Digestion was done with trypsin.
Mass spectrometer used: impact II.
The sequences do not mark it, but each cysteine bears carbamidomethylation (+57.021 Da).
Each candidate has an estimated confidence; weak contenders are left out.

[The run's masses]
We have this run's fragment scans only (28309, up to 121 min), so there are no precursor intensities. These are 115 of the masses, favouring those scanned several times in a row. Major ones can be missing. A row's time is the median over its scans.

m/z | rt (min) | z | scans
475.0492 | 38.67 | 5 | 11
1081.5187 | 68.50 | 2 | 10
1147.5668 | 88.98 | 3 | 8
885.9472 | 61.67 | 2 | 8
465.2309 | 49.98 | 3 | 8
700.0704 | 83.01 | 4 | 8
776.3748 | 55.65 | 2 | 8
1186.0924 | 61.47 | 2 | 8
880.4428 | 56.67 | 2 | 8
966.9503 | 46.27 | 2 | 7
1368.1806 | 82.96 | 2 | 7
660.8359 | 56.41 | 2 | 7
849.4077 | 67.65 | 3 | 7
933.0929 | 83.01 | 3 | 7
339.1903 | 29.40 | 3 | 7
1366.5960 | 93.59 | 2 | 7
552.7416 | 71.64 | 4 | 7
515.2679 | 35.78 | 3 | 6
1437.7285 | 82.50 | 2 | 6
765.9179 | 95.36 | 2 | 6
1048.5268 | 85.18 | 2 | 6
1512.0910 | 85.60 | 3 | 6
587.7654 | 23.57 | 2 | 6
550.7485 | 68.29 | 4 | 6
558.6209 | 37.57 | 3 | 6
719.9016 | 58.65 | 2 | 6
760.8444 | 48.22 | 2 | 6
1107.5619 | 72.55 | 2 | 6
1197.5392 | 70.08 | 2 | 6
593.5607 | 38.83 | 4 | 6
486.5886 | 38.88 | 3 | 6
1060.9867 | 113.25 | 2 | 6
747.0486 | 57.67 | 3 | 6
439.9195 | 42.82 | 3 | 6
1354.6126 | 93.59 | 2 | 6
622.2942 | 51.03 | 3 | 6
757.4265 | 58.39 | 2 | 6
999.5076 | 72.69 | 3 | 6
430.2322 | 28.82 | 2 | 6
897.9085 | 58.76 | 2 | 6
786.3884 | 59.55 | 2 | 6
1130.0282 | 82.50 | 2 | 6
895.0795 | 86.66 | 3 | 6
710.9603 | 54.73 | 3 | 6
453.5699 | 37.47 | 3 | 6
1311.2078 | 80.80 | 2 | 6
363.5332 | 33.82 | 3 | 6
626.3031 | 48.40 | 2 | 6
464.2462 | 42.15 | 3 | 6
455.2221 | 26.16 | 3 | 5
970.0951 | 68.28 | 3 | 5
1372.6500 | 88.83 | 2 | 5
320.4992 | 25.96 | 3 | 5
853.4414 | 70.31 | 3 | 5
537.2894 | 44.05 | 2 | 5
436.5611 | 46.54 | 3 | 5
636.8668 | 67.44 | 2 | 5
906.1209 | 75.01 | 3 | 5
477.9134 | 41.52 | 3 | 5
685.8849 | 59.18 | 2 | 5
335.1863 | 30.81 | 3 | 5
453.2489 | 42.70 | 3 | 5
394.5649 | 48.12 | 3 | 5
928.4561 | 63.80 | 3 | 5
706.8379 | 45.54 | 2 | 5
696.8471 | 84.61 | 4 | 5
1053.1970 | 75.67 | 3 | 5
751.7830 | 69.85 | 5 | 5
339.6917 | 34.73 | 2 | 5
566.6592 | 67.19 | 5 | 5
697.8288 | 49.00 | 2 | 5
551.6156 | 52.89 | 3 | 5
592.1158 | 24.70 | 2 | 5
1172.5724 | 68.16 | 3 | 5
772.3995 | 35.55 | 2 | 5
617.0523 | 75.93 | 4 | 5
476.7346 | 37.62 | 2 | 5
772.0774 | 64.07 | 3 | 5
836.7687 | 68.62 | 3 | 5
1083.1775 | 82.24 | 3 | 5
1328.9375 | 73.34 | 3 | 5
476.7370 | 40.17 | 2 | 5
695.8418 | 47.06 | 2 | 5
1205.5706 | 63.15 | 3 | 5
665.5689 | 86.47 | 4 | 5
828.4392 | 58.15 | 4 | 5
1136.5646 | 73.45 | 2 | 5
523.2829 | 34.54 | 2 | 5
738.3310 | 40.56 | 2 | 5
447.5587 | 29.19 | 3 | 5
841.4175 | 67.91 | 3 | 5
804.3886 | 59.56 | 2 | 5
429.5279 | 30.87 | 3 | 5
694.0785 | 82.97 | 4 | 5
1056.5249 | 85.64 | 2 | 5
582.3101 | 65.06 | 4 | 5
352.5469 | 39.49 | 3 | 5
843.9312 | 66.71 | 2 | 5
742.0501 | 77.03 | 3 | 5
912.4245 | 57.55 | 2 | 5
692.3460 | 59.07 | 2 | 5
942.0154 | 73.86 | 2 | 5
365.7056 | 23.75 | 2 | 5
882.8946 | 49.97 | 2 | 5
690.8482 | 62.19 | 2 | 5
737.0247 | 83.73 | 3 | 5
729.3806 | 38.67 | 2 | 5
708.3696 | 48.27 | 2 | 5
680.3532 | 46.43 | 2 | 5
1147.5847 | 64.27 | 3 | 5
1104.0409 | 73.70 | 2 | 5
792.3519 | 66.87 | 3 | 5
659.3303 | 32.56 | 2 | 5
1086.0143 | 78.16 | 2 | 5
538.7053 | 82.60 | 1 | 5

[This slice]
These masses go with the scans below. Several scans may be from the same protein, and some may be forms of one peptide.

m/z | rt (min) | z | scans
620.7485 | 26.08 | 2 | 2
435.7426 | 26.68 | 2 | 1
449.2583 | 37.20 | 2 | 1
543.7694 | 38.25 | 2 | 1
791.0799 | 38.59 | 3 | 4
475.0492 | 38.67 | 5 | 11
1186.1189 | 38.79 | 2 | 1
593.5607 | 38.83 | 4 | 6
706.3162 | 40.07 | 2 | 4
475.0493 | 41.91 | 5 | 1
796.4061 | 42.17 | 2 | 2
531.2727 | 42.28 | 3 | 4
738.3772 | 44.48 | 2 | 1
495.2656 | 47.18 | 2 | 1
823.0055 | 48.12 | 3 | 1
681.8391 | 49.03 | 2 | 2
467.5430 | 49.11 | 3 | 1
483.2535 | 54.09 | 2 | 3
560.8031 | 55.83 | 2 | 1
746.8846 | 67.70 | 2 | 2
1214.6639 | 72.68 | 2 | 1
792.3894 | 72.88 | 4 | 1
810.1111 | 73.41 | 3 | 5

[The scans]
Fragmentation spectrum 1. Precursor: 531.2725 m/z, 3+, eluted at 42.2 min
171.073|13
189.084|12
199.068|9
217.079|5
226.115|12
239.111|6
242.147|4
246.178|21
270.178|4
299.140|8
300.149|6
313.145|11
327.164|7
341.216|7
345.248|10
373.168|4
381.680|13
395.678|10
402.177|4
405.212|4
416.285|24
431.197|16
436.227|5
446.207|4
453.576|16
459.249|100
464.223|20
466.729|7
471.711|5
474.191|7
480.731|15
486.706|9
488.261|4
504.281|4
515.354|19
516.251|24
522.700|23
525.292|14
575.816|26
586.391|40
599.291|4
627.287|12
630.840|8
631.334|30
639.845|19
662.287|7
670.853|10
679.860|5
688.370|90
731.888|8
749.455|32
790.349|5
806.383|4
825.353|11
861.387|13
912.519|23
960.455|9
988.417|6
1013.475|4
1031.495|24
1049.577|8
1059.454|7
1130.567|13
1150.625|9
Identified fragments: 217.079 = b2, 246.178 = y2, 327.164 = internal-PQT, 341.216 = internal-AVAV, 345.248 = y3, 402.177 = internal-THY, 405.212 = internal-YAVA, 416.285 = y4, 459.249 = y12^3+, 464.223 = internal-PQTH, 488.261 = y13^3+, 515.354 = y5, 525.292 = y9^2+, 575.816 = y10^2+, 586.391 = y6, 627.287 = internal-PQTHY, 630.840 = y11-18^2+, 631.334 = y11-17^2+, 639.845 = y11^2+, 662.287 = b6-18, 679.860 = y12-17^2+, 688.370 = y12^2+, 731.888 = y13^2+, 749.455 = y7, 790.349 = internal-PQTHYY, 825.353 = b7-18, 912.519 = y8, 988.417 = b8-18, 1049.577 = y9, 1059.454 = b9-18, 1150.625 = y10
ID: ESPQTHYYAVAVVK
How sure: near certain
Next best: none close

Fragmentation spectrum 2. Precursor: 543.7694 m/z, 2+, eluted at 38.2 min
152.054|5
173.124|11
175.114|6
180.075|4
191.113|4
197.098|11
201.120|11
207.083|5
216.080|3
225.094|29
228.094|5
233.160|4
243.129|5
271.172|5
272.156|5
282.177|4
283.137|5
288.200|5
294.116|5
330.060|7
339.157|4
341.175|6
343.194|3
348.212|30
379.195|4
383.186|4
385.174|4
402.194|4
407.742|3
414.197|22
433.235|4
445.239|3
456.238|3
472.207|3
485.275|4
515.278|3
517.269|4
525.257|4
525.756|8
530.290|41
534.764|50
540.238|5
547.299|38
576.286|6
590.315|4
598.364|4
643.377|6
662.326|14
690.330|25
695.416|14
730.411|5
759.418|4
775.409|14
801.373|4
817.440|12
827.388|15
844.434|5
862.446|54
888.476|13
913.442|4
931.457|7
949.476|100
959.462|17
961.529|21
Identified fragments: 207.083 = b2-18, 225.094 = b2, 271.172 = y2-17, 288.200 = y2, 294.116 = b3-18, 534.764 = precursor-18^2+, 540.238 = b5, 547.299 = y4, 662.326 = y5, 775.409 = y6, 844.434 = y7-18, 862.446 = y7, 931.457 = y8-18, 949.476 = y8
ID: HSSLDCVLR
How sure: near certain
Next best: none close

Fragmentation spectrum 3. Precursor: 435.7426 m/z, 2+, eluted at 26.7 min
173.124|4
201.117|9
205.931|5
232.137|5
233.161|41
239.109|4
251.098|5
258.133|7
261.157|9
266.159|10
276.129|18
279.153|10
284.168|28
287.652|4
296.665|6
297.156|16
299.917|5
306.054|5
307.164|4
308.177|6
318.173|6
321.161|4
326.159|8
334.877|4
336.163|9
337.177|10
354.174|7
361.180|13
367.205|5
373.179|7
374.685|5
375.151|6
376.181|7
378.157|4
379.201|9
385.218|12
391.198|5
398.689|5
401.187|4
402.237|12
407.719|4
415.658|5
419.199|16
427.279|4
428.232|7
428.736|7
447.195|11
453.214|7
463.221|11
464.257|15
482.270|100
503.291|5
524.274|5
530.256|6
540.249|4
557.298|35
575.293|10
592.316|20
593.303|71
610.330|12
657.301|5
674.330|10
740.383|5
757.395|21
Identified fragments: 233.161 = a2, 261.157 = b2, 266.159 = y2-18, 284.168 = y2, 296.665 = y5-18^2+, 297.156 = y5-17^2+, 336.163 = internal-PTH, 354.174 = b6-17^2+, 367.205 = y3-18, 379.201 = y6^2+, 385.218 = y3, 464.257 = y4-18, 482.270 = y4, 592.316 = y5-18, 593.303 = y5-17, 610.330 = y5, 757.395 = y6
ID: LFQPTHK
How sure: very likely
Next best: none close

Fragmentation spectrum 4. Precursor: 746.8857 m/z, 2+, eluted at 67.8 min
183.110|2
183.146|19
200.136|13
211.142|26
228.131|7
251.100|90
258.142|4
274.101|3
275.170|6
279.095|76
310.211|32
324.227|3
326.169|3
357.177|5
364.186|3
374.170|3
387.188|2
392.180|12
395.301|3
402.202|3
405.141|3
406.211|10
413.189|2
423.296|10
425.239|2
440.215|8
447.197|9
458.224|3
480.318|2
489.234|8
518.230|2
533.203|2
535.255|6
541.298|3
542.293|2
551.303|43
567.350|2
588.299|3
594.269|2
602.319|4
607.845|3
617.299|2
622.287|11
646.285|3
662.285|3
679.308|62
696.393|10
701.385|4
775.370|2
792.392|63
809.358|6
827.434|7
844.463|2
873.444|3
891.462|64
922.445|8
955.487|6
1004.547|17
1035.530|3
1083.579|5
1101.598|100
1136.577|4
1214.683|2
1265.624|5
Identified fragments: 251.100 = a2, 258.142 = y2-17, 274.101 = internal-GSE, 275.170 = y2, 279.095 = b2, 310.211 = internal-PIV, 324.227 = internal-LPI, 364.186 = a3, 374.170 = b3-18, 387.188 = internal-LGSE, 392.180 = b3, 405.141 = internal-GSEM, 406.211 = y3, 423.296 = internal-LPIV, 480.318 = internal-PIVLG, 489.234 = b4, 518.230 = y4-17, 535.255 = y4, 542.293 = y10-18^2+, 551.303 = y10^2+, 567.350 = internal-PIVLGS, 602.319 = b5, 607.845 = y11^2+, 622.287 = y5, 662.285 = y6-17, 679.308 = y6, 701.385 = b6, 775.370 = y7-17, 792.392 = y7, 873.444 = y8-18, 891.462 = y8, 1004.547 = y9, 1083.579 = y10-18, 1101.598 = y10, 1214.683 = y11
ID: DYLPIVLGSEMQK
How sure: near certain
Next best: none close

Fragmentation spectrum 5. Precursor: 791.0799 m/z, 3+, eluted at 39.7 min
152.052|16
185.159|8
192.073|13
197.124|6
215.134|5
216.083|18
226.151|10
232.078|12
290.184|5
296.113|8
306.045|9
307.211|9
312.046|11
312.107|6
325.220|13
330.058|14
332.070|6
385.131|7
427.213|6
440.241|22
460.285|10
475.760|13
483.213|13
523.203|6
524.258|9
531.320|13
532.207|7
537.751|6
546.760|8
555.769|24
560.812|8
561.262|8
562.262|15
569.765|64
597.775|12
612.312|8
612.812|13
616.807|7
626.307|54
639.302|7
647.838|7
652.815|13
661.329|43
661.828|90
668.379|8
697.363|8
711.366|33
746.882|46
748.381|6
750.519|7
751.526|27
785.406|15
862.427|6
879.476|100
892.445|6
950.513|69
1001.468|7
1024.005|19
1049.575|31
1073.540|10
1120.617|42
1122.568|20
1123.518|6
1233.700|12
Identified fragments: 226.151 = b2, 307.211 = b3-18, 325.220 = b3, 440.241 = y8^2+, 460.285 = y4, 475.760 = y9^2+, 531.320 = y5, 560.812 = y11^2+, 569.765 = b10^2+, 626.307 = b11^2+, 652.815 = b12-18^2+, 661.828 = b12^2+, 668.379 = y6, 711.366 = b13^2+, 746.882 = b14^2+, 748.381 = y21^3+, 785.406 = precursor-17^3+, 879.476 = y8, 950.513 = y9, 1001.468 = b9, 1024.005 = y19^2+, 1049.575 = y10, 1073.540 = y20^2+, 1120.617 = y11, 1233.700 = y12
ID: KPVTEAQSCHLAVAPNHAVVSR
How sure: very likely
Next best: none close

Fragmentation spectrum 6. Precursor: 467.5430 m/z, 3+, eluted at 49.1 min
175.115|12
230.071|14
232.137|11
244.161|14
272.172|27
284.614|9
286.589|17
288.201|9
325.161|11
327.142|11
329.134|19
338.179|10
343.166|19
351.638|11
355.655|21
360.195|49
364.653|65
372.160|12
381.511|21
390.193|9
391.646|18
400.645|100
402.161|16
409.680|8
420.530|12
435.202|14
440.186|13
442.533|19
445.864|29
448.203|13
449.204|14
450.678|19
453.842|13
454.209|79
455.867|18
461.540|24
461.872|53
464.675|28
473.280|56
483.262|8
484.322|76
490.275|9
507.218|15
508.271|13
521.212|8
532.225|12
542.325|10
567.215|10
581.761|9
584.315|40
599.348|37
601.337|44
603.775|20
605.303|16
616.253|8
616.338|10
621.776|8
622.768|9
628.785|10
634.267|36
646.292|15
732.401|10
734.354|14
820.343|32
Identified fragments: 175.115 = y1, 232.137 = y2, 343.166 = y3-17, 360.195 = y3, 381.511 = y9^3+, 461.540 = precursor-18^3+, 461.872 = precursor-17^3+, 473.280 = y4, 584.315 = y5-17, 601.337 = y5, 628.785 = y10^2+
ID: GSNFQLDQLQGR with a calcium ion in place of two protons (+37.947 Da) (unlocalised)
How sure: toss-up
Next best: none close

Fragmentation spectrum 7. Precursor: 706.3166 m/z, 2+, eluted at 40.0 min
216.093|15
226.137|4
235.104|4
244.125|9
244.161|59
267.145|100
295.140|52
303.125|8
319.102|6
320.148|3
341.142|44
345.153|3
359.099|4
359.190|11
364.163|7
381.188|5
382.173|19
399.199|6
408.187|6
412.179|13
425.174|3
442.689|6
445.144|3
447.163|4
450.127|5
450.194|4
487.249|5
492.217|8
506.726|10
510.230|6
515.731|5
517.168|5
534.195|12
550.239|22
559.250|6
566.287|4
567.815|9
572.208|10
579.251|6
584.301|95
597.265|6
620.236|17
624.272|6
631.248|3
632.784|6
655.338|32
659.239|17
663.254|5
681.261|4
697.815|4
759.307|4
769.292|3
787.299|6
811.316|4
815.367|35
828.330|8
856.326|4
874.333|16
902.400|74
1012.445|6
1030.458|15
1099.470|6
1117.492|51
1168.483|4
Identified fragments: 235.104 = internal-FS, 244.161 = y2, 267.145 = a2, 295.140 = b2, 341.142 = internal-PGAD, 359.190 = y3, 364.163 = b3-18, 382.173 = b3, 408.187 = y8^2+, 447.163 = internal-QSCA, 450.194 = internal-FSQS, 487.249 = y5, 492.217 = b4-18, 506.726 = y10-18^2+, 510.230 = b4, 515.731 = y10^2+, 550.239 = y11-18^2+, 559.250 = y11^2+, 566.287 = y6-18, 579.251 = b5-18, 584.301 = y6, 597.265 = b5, 624.272 = y12-17^2+, 632.784 = y12^2+, 655.338 = y7, 697.815 = precursor-17^2+, 811.316 = b7-17, 815.367 = y8, 828.330 = b7, 902.400 = y9, 1012.445 = y10-18, 1030.458 = y10, 1099.470 = y11-18, 1117.492 = y11, 1168.483 = b11
ID: FFSQSCAPGADPK
How sure: near certain
Next best: none close

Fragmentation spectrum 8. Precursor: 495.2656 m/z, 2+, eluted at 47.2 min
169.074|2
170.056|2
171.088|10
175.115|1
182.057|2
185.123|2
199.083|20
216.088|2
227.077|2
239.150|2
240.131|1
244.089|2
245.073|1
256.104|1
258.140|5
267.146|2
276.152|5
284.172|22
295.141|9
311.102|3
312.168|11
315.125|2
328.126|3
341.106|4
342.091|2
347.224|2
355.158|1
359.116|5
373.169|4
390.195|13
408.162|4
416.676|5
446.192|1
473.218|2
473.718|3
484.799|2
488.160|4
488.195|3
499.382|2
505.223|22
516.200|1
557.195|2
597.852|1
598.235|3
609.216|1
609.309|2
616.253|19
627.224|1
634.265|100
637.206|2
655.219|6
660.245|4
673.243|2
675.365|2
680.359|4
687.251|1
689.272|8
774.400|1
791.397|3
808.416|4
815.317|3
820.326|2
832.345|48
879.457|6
Identified fragments: 240.131 = b2-18, 258.140 = b2, 355.158 = b3-18, 373.169 = b3, 488.195 = b4, 598.235 = b5-18, 616.253 = b5
ID: EKDDQKVK
How sure: very likely
Next best: none close

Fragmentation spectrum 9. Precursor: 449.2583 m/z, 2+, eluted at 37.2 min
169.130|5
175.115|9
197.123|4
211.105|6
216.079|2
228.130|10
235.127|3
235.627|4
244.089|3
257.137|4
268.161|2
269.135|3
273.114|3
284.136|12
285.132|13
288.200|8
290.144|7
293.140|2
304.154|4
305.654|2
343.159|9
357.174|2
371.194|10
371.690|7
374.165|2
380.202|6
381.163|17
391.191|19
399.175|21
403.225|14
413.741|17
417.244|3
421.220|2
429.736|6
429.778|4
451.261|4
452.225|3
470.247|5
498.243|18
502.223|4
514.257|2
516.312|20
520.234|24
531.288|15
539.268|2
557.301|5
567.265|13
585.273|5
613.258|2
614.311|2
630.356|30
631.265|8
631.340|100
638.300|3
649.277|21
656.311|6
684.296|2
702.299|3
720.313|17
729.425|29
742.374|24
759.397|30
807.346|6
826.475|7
Identified fragments: 268.161 = b3, 288.200 = y2, 413.741 = y7^2+, 417.244 = y3, 514.257 = y4-17, 531.288 = y4, 630.356 = y5, 729.425 = y6, 826.475 = y7
ID: APVVNELR
How sure: near certain
Next best: none close

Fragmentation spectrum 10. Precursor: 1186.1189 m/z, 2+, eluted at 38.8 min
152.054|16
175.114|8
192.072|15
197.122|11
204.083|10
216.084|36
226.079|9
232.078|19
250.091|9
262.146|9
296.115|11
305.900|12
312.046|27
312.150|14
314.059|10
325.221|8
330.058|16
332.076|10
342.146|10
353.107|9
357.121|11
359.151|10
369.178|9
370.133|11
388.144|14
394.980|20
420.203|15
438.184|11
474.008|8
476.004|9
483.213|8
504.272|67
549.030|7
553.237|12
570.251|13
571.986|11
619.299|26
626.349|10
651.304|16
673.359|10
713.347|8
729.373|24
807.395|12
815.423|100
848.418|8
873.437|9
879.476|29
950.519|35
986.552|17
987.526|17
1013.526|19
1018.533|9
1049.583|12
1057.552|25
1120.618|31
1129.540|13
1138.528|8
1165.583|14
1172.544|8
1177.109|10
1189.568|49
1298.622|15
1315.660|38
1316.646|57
Same neutral mass as scan 5, at another charge. The peaks in common include scan 5's b3, y8, y9, y10 and y11.
Identified fragments: 262.146 = y2, 325.221 = b3, 626.349 = b6, 873.437 = y16^2+, 879.476 = y8, 950.519 = y9, 1049.583 = y10, 1120.618 = y11, 1138.528 = b10, 1177.109 = precursor-18^2+
ID: KPVTEAQSCHLAVAPNHAVVSR
How sure: very likely
Next best: none close

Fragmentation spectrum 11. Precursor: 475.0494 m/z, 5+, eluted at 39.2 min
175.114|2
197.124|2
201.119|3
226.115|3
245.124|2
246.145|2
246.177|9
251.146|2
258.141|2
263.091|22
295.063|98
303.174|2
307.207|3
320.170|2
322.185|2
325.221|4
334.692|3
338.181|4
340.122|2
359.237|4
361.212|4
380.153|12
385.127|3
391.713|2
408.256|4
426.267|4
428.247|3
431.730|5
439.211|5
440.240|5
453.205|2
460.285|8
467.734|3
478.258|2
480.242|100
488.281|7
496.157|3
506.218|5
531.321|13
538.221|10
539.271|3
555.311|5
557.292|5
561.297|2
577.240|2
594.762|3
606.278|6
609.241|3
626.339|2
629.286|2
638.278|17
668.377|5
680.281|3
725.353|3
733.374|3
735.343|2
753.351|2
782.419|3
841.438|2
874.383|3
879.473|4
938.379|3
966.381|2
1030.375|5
Same neutral mass as scan 5, at another charge and at about the same time. Recurring here: that scan's b3, y4, y5, y6, y8 and y8^2+.
Identified fragments: 175.114 = y1, 245.124 = y2-17, 307.207 = b3-18, 325.221 = b3, 334.692 = y6^2+, 361.212 = y3, 391.713 = y7^2+, 408.256 = b4-18, 426.267 = b4, 431.730 = y8-17^2+, 440.240 = y8^2+, 460.285 = y4, 531.321 = y5, 555.311 = b5, 626.339 = b6, 668.377 = y6, 782.419 = y7, 841.438 = b8, 879.473 = y8
ID: KPVTEAQSCHLAVAPNHAVVSR
How sure: near certain
Next best: none close

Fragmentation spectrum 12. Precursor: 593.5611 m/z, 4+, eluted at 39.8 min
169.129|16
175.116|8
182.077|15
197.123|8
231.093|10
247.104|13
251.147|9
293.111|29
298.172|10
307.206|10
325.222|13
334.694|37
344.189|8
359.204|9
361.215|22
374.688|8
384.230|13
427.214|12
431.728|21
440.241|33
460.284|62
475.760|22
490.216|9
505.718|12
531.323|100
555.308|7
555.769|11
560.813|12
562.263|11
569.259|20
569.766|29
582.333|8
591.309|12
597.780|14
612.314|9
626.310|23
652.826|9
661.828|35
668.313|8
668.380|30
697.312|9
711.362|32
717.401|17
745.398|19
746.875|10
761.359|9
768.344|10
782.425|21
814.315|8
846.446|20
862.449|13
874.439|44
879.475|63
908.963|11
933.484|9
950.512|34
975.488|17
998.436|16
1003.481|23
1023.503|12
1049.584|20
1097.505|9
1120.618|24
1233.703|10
Same neutral mass as scan 5, in a different charge state and at about the same time. Shared peaks include scan 5's y8, y8^2+, y9, y9^2+, y10, y11, y11^2+ and y12.
Identified fragments: 175.116 = y1, 251.147 = internal-HL, 298.172 = internal-PVT, 325.222 = b3, 334.694 = y6^2+, 344.189 = y3-17, 361.215 = y3, 427.214 = internal-PVTE, 431.728 = y8-17^2+, 440.241 = y8^2+, 460.284 = y4, 475.760 = y9^2+, 531.323 = y5, 555.308 = b5, 560.813 = y11^2+, 569.766 = b10^2+, 626.310 = b11^2+, 652.826 = b12-18^2+, 661.828 = b12^2+, 668.380 = y6, 711.362 = b13^2+, 746.875 = b14^2+, 782.425 = y7, 862.449 = y8-17, 879.475 = y8, 908.963 = y17^2+, 933.484 = y9-17, 950.512 = y9, 1049.584 = y10, 1120.618 = y11, 1233.703 = y12
ID: KPVTEAQSCHLAVAPNHAVVSR
How sure: near certain
Next best: none close

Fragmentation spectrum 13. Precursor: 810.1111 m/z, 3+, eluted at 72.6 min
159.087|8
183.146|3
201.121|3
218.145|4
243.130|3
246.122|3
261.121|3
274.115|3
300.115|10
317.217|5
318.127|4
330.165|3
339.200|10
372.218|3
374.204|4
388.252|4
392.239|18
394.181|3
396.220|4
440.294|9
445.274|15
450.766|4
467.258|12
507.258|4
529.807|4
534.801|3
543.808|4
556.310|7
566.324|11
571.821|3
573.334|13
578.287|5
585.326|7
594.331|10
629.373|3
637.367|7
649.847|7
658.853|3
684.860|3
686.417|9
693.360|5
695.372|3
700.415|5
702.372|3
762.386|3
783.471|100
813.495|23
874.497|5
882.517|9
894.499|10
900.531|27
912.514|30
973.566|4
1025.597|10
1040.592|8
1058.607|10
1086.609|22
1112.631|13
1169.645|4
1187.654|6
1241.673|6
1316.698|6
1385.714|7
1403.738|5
Identified fragments: 201.121 = y2-17, 261.121 = internal-PY, 317.217 = y3, 318.127 = internal-TES, 330.165 = internal-ESL, 339.200 = internal-PLQ, 374.204 = internal-PYL, 388.252 = y4, 392.239 = y8^2+, 440.294 = b4, 445.274 = y5, 450.766 = b8^2+, 467.258 = internal-PLQGA, 534.801 = b9-18^2+, 543.808 = b9^2+, 556.310 = y6-17, 573.334 = y6, 585.326 = b10-18^2+, 594.331 = b10^2+, 649.847 = b11-18^2+, 658.853 = b11^2+, 686.417 = y7, 693.360 = b12-18^2+, 700.415 = b6, 702.372 = b12^2+, 783.471 = y8, 813.495 = b7, 882.517 = b8-18, 894.499 = y9-18, 900.531 = b8, 912.514 = y9, 1025.597 = y10, 1058.607 = a9, 1086.609 = b9, 1112.631 = y11, 1169.645 = b10-18, 1187.654 = b10, 1241.673 = y12, 1316.698 = b11, 1385.714 = b12-18, 1403.738 = b12
ID: GILRPYLSWTESLEPLQGAVAK
How sure: near certain
Next best: none close

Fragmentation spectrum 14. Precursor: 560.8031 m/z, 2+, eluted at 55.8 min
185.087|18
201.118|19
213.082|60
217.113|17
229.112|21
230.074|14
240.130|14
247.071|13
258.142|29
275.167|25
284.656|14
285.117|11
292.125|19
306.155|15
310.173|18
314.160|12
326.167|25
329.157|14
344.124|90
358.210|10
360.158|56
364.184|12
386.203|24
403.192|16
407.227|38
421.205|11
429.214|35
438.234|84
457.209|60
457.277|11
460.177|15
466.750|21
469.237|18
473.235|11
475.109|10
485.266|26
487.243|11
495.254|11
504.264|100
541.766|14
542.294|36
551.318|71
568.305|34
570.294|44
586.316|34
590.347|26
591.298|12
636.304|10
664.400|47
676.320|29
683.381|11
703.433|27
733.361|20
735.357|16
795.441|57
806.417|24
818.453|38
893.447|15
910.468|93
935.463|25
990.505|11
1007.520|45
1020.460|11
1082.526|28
Identified fragments: 229.112 = b4^2+, 310.173 = y2, 421.205 = y3-17, 438.234 = y3, 457.209 = b4, 551.318 = y4, 570.294 = b5, 664.400 = y5, 683.381 = b6
ID: ANRDIIQYK
How sure: long shot
Next best: none close

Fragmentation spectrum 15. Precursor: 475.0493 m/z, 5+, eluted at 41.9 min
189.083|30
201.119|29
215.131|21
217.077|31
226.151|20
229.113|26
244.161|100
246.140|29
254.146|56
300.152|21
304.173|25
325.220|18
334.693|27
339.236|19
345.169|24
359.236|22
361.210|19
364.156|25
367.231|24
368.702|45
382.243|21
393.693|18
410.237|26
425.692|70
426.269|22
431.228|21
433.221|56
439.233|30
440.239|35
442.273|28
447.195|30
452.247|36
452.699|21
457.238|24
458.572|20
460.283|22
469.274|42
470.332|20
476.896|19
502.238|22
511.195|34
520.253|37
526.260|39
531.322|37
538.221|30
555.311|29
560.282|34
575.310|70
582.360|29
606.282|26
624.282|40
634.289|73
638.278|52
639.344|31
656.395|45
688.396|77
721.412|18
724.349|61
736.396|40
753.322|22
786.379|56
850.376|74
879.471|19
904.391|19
The same precursor as scan 11, but 3 min later. The peaks in common include scan 11's b3, b4, b5, y4, y5, y6^2+, y8 and y8^2+.
Identified fragments: 226.151 = b2, 325.220 = b3, 334.693 = y6^2+, 368.702 = b7-18^2+, 426.269 = b4, 440.239 = y8^2+, 442.273 = y4-18, 460.283 = y4, 531.322 = y5, 555.311 = b5, 736.396 = b7-18, 879.471 = y8
ID: KPVTEAQSCHLAVAPNHAVVSR
How sure: very likely
Next best: none close

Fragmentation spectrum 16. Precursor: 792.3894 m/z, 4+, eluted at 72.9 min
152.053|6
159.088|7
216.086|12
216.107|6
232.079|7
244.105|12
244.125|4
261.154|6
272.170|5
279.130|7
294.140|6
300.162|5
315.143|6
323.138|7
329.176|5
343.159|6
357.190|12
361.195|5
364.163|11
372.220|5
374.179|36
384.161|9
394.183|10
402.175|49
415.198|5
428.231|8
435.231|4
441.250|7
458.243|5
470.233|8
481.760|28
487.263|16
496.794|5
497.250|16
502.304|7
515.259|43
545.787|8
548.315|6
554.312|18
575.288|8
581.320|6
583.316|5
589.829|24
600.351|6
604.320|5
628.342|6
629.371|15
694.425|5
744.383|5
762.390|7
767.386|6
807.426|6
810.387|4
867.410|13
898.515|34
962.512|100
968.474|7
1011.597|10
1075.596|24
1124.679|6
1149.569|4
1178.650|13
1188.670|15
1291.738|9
Identified fragments: 244.125 = y2-17, 261.154 = y2, 458.243 = b8^2+, 481.760 = y8^2+, 962.512 = y8, 1075.596 = y9
ID: KTNLETDLN[Deamidated]LCQTELEADLEKTETLNK as its M+2 isotope
How sure: long shot
Next best: KTNLETDLNLCQ[Deamidated]TELEADLEKTETLNK as its M+2 isotope (long shot); KTNLETDLNLCQTELEADLEKTETLNK as its M+3 isotope (long shot)
Either deamidation, or the instrument picked a heavier isotope.

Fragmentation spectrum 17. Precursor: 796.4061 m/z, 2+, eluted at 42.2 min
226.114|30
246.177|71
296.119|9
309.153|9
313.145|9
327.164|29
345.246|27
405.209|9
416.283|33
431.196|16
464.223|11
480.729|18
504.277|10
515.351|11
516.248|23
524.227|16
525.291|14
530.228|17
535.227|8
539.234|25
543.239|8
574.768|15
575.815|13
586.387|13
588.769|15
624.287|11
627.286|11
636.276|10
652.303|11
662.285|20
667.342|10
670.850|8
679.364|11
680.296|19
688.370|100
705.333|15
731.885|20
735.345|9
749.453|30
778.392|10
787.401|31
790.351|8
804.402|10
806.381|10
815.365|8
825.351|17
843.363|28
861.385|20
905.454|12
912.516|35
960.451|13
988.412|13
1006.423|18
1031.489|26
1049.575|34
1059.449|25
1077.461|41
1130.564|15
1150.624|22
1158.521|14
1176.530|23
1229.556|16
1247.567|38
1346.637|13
The same neutral mass as scan 1, at another charge and at about the same time. The peaks in common include scan 1's y7, y8, y9, y9^2+, y10, y10^2+, y12^2+ and y13^2+.
Identified fragments: 309.153 = internal-PQT-18, 327.164 = internal-PQT, 345.246 = y3, 405.209 = internal-YAVA, 416.283 = y4, 464.223 = internal-PQTH, 515.351 = y5, 525.291 = y9^2+, 530.228 = b9-18^2+, 535.227 = internal-HYYA, 539.234 = b9^2+, 543.239 = b5, 575.815 = y10^2+, 586.387 = y6, 588.769 = b10^2+, 624.287 = b11^2+, 627.286 = internal-PQTHY, 652.303 = a6, 662.285 = b6-18, 679.364 = y12-18^2+, 680.296 = b6, 688.370 = y12^2+, 731.885 = y13^2+, 749.453 = y7, 787.401 = precursor-18^2+, 790.351 = internal-PQTHYY, 815.365 = a7, 825.351 = b7-18, 843.363 = b7, 912.516 = y8, 988.412 = b8-18, 1006.423 = b8, 1049.575 = y9, 1059.449 = b9-18, 1077.461 = b9, 1150.624 = y10, 1158.521 = b10-18, 1176.530 = b10, 1229.556 = b11-18, 1247.567 = b11, 1346.637 = b12
ID: ESPQTHYYAVAVVK
How sure: near certain
Next best: none close

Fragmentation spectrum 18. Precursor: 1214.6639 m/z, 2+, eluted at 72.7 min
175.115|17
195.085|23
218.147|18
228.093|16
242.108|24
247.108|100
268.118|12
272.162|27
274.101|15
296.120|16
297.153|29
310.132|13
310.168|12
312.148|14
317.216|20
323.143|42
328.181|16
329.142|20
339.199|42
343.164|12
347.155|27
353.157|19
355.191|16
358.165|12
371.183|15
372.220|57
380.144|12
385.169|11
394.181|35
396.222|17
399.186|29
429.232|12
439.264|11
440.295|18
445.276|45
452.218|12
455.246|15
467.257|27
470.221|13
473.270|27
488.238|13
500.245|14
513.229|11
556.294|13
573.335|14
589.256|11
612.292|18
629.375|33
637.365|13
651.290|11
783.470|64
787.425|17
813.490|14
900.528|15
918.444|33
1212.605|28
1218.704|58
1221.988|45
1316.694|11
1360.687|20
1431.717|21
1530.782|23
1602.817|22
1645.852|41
The same neutral mass as scan 13, at another charge and at about the same time. Shared peaks include scan 13's b4, b7, b8, b11, y3, y5, y6 and y8.
Identified fragments: 218.147 = y2, 317.216 = y3, 440.295 = b4, 445.276 = y5, 573.335 = y6, 783.470 = y8, 813.490 = b7, 900.528 = b8, 1316.694 = b11, 1645.852 = b14
ID: GILRPYLSWTESLEPLQGAVAK
How sure: very likely
Next best: none close

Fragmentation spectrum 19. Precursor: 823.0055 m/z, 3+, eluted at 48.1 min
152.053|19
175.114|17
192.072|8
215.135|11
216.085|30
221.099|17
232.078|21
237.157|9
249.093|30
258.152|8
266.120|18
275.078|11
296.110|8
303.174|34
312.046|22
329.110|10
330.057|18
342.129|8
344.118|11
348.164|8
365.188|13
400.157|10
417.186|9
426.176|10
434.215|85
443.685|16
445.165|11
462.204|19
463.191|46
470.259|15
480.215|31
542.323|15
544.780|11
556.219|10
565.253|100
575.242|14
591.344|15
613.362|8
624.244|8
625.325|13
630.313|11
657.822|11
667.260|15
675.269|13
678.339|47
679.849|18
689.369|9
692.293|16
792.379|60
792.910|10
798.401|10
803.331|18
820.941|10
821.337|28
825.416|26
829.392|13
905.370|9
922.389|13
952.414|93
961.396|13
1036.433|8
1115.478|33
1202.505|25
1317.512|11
Identified fragments: 249.093 = b2-17, 266.120 = b2, 275.078 = internal-CN, 303.174 = y2, 342.129 = internal-PDE, 344.118 = internal-GGND, 348.164 = b3-17, 365.188 = b3, 417.186 = y3-17, 434.215 = y3, 462.204 = b4-18, 463.191 = b4-17, 480.215 = b4, 565.253 = y4, 624.244 = b12-18^2+, 675.269 = b6-17, 678.339 = y5, 692.293 = b6, 792.379 = y6, 803.331 = b7-18, 821.337 = b7, 905.370 = b8-17, 922.389 = b8, 952.414 = y7, 961.396 = b9-18, 1036.433 = b10, 1115.478 = y8, 1202.505 = y9, 1317.512 = y10
ID: QHVDPDETGGNDSYCNLMMQR
How sure: near certain
Next best: none close

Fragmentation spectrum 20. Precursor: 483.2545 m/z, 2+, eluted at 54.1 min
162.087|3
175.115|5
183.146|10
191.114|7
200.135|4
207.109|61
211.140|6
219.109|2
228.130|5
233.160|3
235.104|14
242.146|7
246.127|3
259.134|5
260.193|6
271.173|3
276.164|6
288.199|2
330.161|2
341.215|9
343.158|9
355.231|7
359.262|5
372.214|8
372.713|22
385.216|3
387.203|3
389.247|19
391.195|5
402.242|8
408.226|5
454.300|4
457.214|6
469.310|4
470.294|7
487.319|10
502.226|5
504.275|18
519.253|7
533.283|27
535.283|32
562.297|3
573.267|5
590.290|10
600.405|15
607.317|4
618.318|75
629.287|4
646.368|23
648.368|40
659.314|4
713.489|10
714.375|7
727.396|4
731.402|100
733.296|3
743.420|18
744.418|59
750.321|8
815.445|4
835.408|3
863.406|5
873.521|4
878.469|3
Identified fragments: 175.115 = y1, 207.109 = a2, 235.104 = b2, 276.164 = y2, 330.161 = internal-DLT, 343.158 = internal-LND, 389.247 = y3, 504.275 = y4, 618.318 = y5, 714.375 = y6-17, 731.402 = y6, 878.469 = y7
ID: SFLNDLTR
How sure: very likely
Next best: none close
Protein: Major capsid protein (gp32, A9J7B7)

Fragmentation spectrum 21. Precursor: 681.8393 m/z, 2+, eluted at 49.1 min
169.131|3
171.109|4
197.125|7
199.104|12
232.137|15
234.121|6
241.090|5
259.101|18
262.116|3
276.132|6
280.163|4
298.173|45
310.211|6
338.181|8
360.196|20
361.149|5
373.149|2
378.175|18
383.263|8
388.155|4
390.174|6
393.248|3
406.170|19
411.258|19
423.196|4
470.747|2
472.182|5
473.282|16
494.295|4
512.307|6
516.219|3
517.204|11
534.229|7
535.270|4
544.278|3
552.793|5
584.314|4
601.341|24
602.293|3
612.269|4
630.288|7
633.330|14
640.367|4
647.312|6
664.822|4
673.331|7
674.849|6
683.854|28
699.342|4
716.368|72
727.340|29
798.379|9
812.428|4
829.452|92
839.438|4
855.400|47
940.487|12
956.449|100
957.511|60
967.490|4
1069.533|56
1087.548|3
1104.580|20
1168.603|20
Identified fragments: 232.137 = y2, 234.121 = internal-NF-28, 241.090 = b3-18, 259.101 = b3, 262.116 = internal-NF, 276.132 = internal-FQ, 360.196 = y3, 378.175 = a4, 388.155 = b4-18, 390.174 = internal-NFQ, 406.170 = b4, 470.747 = y8-17^2+, 473.282 = y4, 516.219 = b5-18, 517.204 = b5-17, 534.229 = b5, 544.278 = y9-17^2+, 552.793 = y9^2+, 584.314 = y5-17, 601.341 = y5, 630.288 = b6-17, 647.312 = b6, 673.331 = precursor-17^2+, 699.342 = y6-17, 716.368 = y6, 812.428 = y7-17, 829.452 = y7, 940.487 = y8-17, 957.511 = y8, 1087.548 = y9-17, 1104.580 = y9
ID: GSNFQLDQLQGR
How sure: near certain
Next best: none close

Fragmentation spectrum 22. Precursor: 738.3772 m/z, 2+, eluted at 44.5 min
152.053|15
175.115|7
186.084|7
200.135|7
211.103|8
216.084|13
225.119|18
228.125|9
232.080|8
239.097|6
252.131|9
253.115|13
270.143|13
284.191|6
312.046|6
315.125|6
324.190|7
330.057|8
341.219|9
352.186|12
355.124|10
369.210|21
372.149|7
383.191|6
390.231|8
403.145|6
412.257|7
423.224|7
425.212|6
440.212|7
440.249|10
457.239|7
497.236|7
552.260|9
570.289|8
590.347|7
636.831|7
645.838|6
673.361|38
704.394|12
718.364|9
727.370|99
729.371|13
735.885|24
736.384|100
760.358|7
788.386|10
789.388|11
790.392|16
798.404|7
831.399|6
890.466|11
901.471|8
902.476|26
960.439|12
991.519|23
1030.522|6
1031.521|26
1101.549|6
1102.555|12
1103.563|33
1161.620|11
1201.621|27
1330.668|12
Identified fragments: 186.084 = b2, 315.125 = b3, 355.124 = b4-17, 372.149 = b4, 390.231 = y3, 590.347 = y5, 636.831 = y11-18^2+, 645.838 = y11^2+, 704.394 = y6, 729.371 = precursor-18^2+, 890.466 = y7, 991.519 = y8, 1161.620 = y10
ID: ANEGLTWNSLKDK
How sure: very likely
Next best: none close

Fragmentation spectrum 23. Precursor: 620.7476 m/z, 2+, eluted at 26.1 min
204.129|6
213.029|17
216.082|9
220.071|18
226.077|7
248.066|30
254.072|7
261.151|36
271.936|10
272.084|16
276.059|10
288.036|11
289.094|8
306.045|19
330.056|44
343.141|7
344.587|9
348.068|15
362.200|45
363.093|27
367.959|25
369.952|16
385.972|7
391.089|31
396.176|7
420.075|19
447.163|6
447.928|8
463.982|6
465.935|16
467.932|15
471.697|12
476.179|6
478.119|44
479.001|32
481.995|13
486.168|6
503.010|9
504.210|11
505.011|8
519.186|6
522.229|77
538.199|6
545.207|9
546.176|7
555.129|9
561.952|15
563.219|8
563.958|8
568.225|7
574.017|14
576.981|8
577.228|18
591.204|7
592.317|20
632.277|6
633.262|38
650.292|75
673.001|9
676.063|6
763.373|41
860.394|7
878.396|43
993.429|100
Identified fragments: 204.129 = y2, 220.071 = a2, 248.066 = b2, 261.151 = y3, 289.094 = internal-QC, 362.200 = y4, 363.093 = b3, 391.089 = internal-CDD, 447.163 = internal-QCTG, 478.119 = b4, 522.229 = y5, 568.225 = y10-18^2+, 577.228 = y10^2+, 591.204 = b5, 632.277 = y6-18, 633.262 = y6-17, 650.292 = y6, 763.373 = y7, 860.394 = y8-18, 878.396 = y8, 993.429 = y9
ID: SCDDIQCTGGK
How sure: near certain
Next best: none close

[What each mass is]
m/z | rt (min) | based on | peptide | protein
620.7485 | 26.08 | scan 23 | SCDDIQCTGGK | -
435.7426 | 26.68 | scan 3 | LFQPTHK | -
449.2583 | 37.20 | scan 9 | APVVNELR | -
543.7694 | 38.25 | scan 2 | HSSLDCVLR | -
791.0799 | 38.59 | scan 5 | KPVTEAQSCHLAVAPNHAVVSR | -
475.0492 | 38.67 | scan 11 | KPVTEAQSCHLAVAPNHAVVSR | -
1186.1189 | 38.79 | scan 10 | KPVTEAQSCHLAVAPNHAVVSR | -
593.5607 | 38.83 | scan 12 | KPVTEAQSCHLAVAPNHAVVSR | -
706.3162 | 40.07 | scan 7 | FFSQSCAPGADPK | -
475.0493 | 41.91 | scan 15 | KPVTEAQSCHLAVAPNHAVVSR | -
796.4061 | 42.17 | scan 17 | ESPQTHYYAVAVVK | -
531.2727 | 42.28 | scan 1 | ESPQTHYYAVAVVK | -
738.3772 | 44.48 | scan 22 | ANEGLTWNSLKDK | -
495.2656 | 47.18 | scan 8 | EKDDQKVK | -
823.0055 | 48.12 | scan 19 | QHVDPDETGGNDSYCNLMMQR | -
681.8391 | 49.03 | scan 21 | GSNFQLDQLQGR | -
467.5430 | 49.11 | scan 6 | GSNFQLDQLQGR with a calcium ion in place of two protons (+37.947 Da); the site is not settled (only a guess) | -
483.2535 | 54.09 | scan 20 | SFLNDLTR | gp32
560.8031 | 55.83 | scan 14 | ANRDIIQYK (only a guess) | -
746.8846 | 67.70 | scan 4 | DYLPIVLGSEMQK | -
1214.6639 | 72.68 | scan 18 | GILRPYLSWTESLEPLQGAVAK | -
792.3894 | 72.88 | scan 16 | KTNLETDLN[Deamidated]LCQTELEADLEKTETLNK as its M+2 isotope (only a guess) | -
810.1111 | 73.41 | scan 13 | GILRPYLSWTESLEPLQGAVAK | -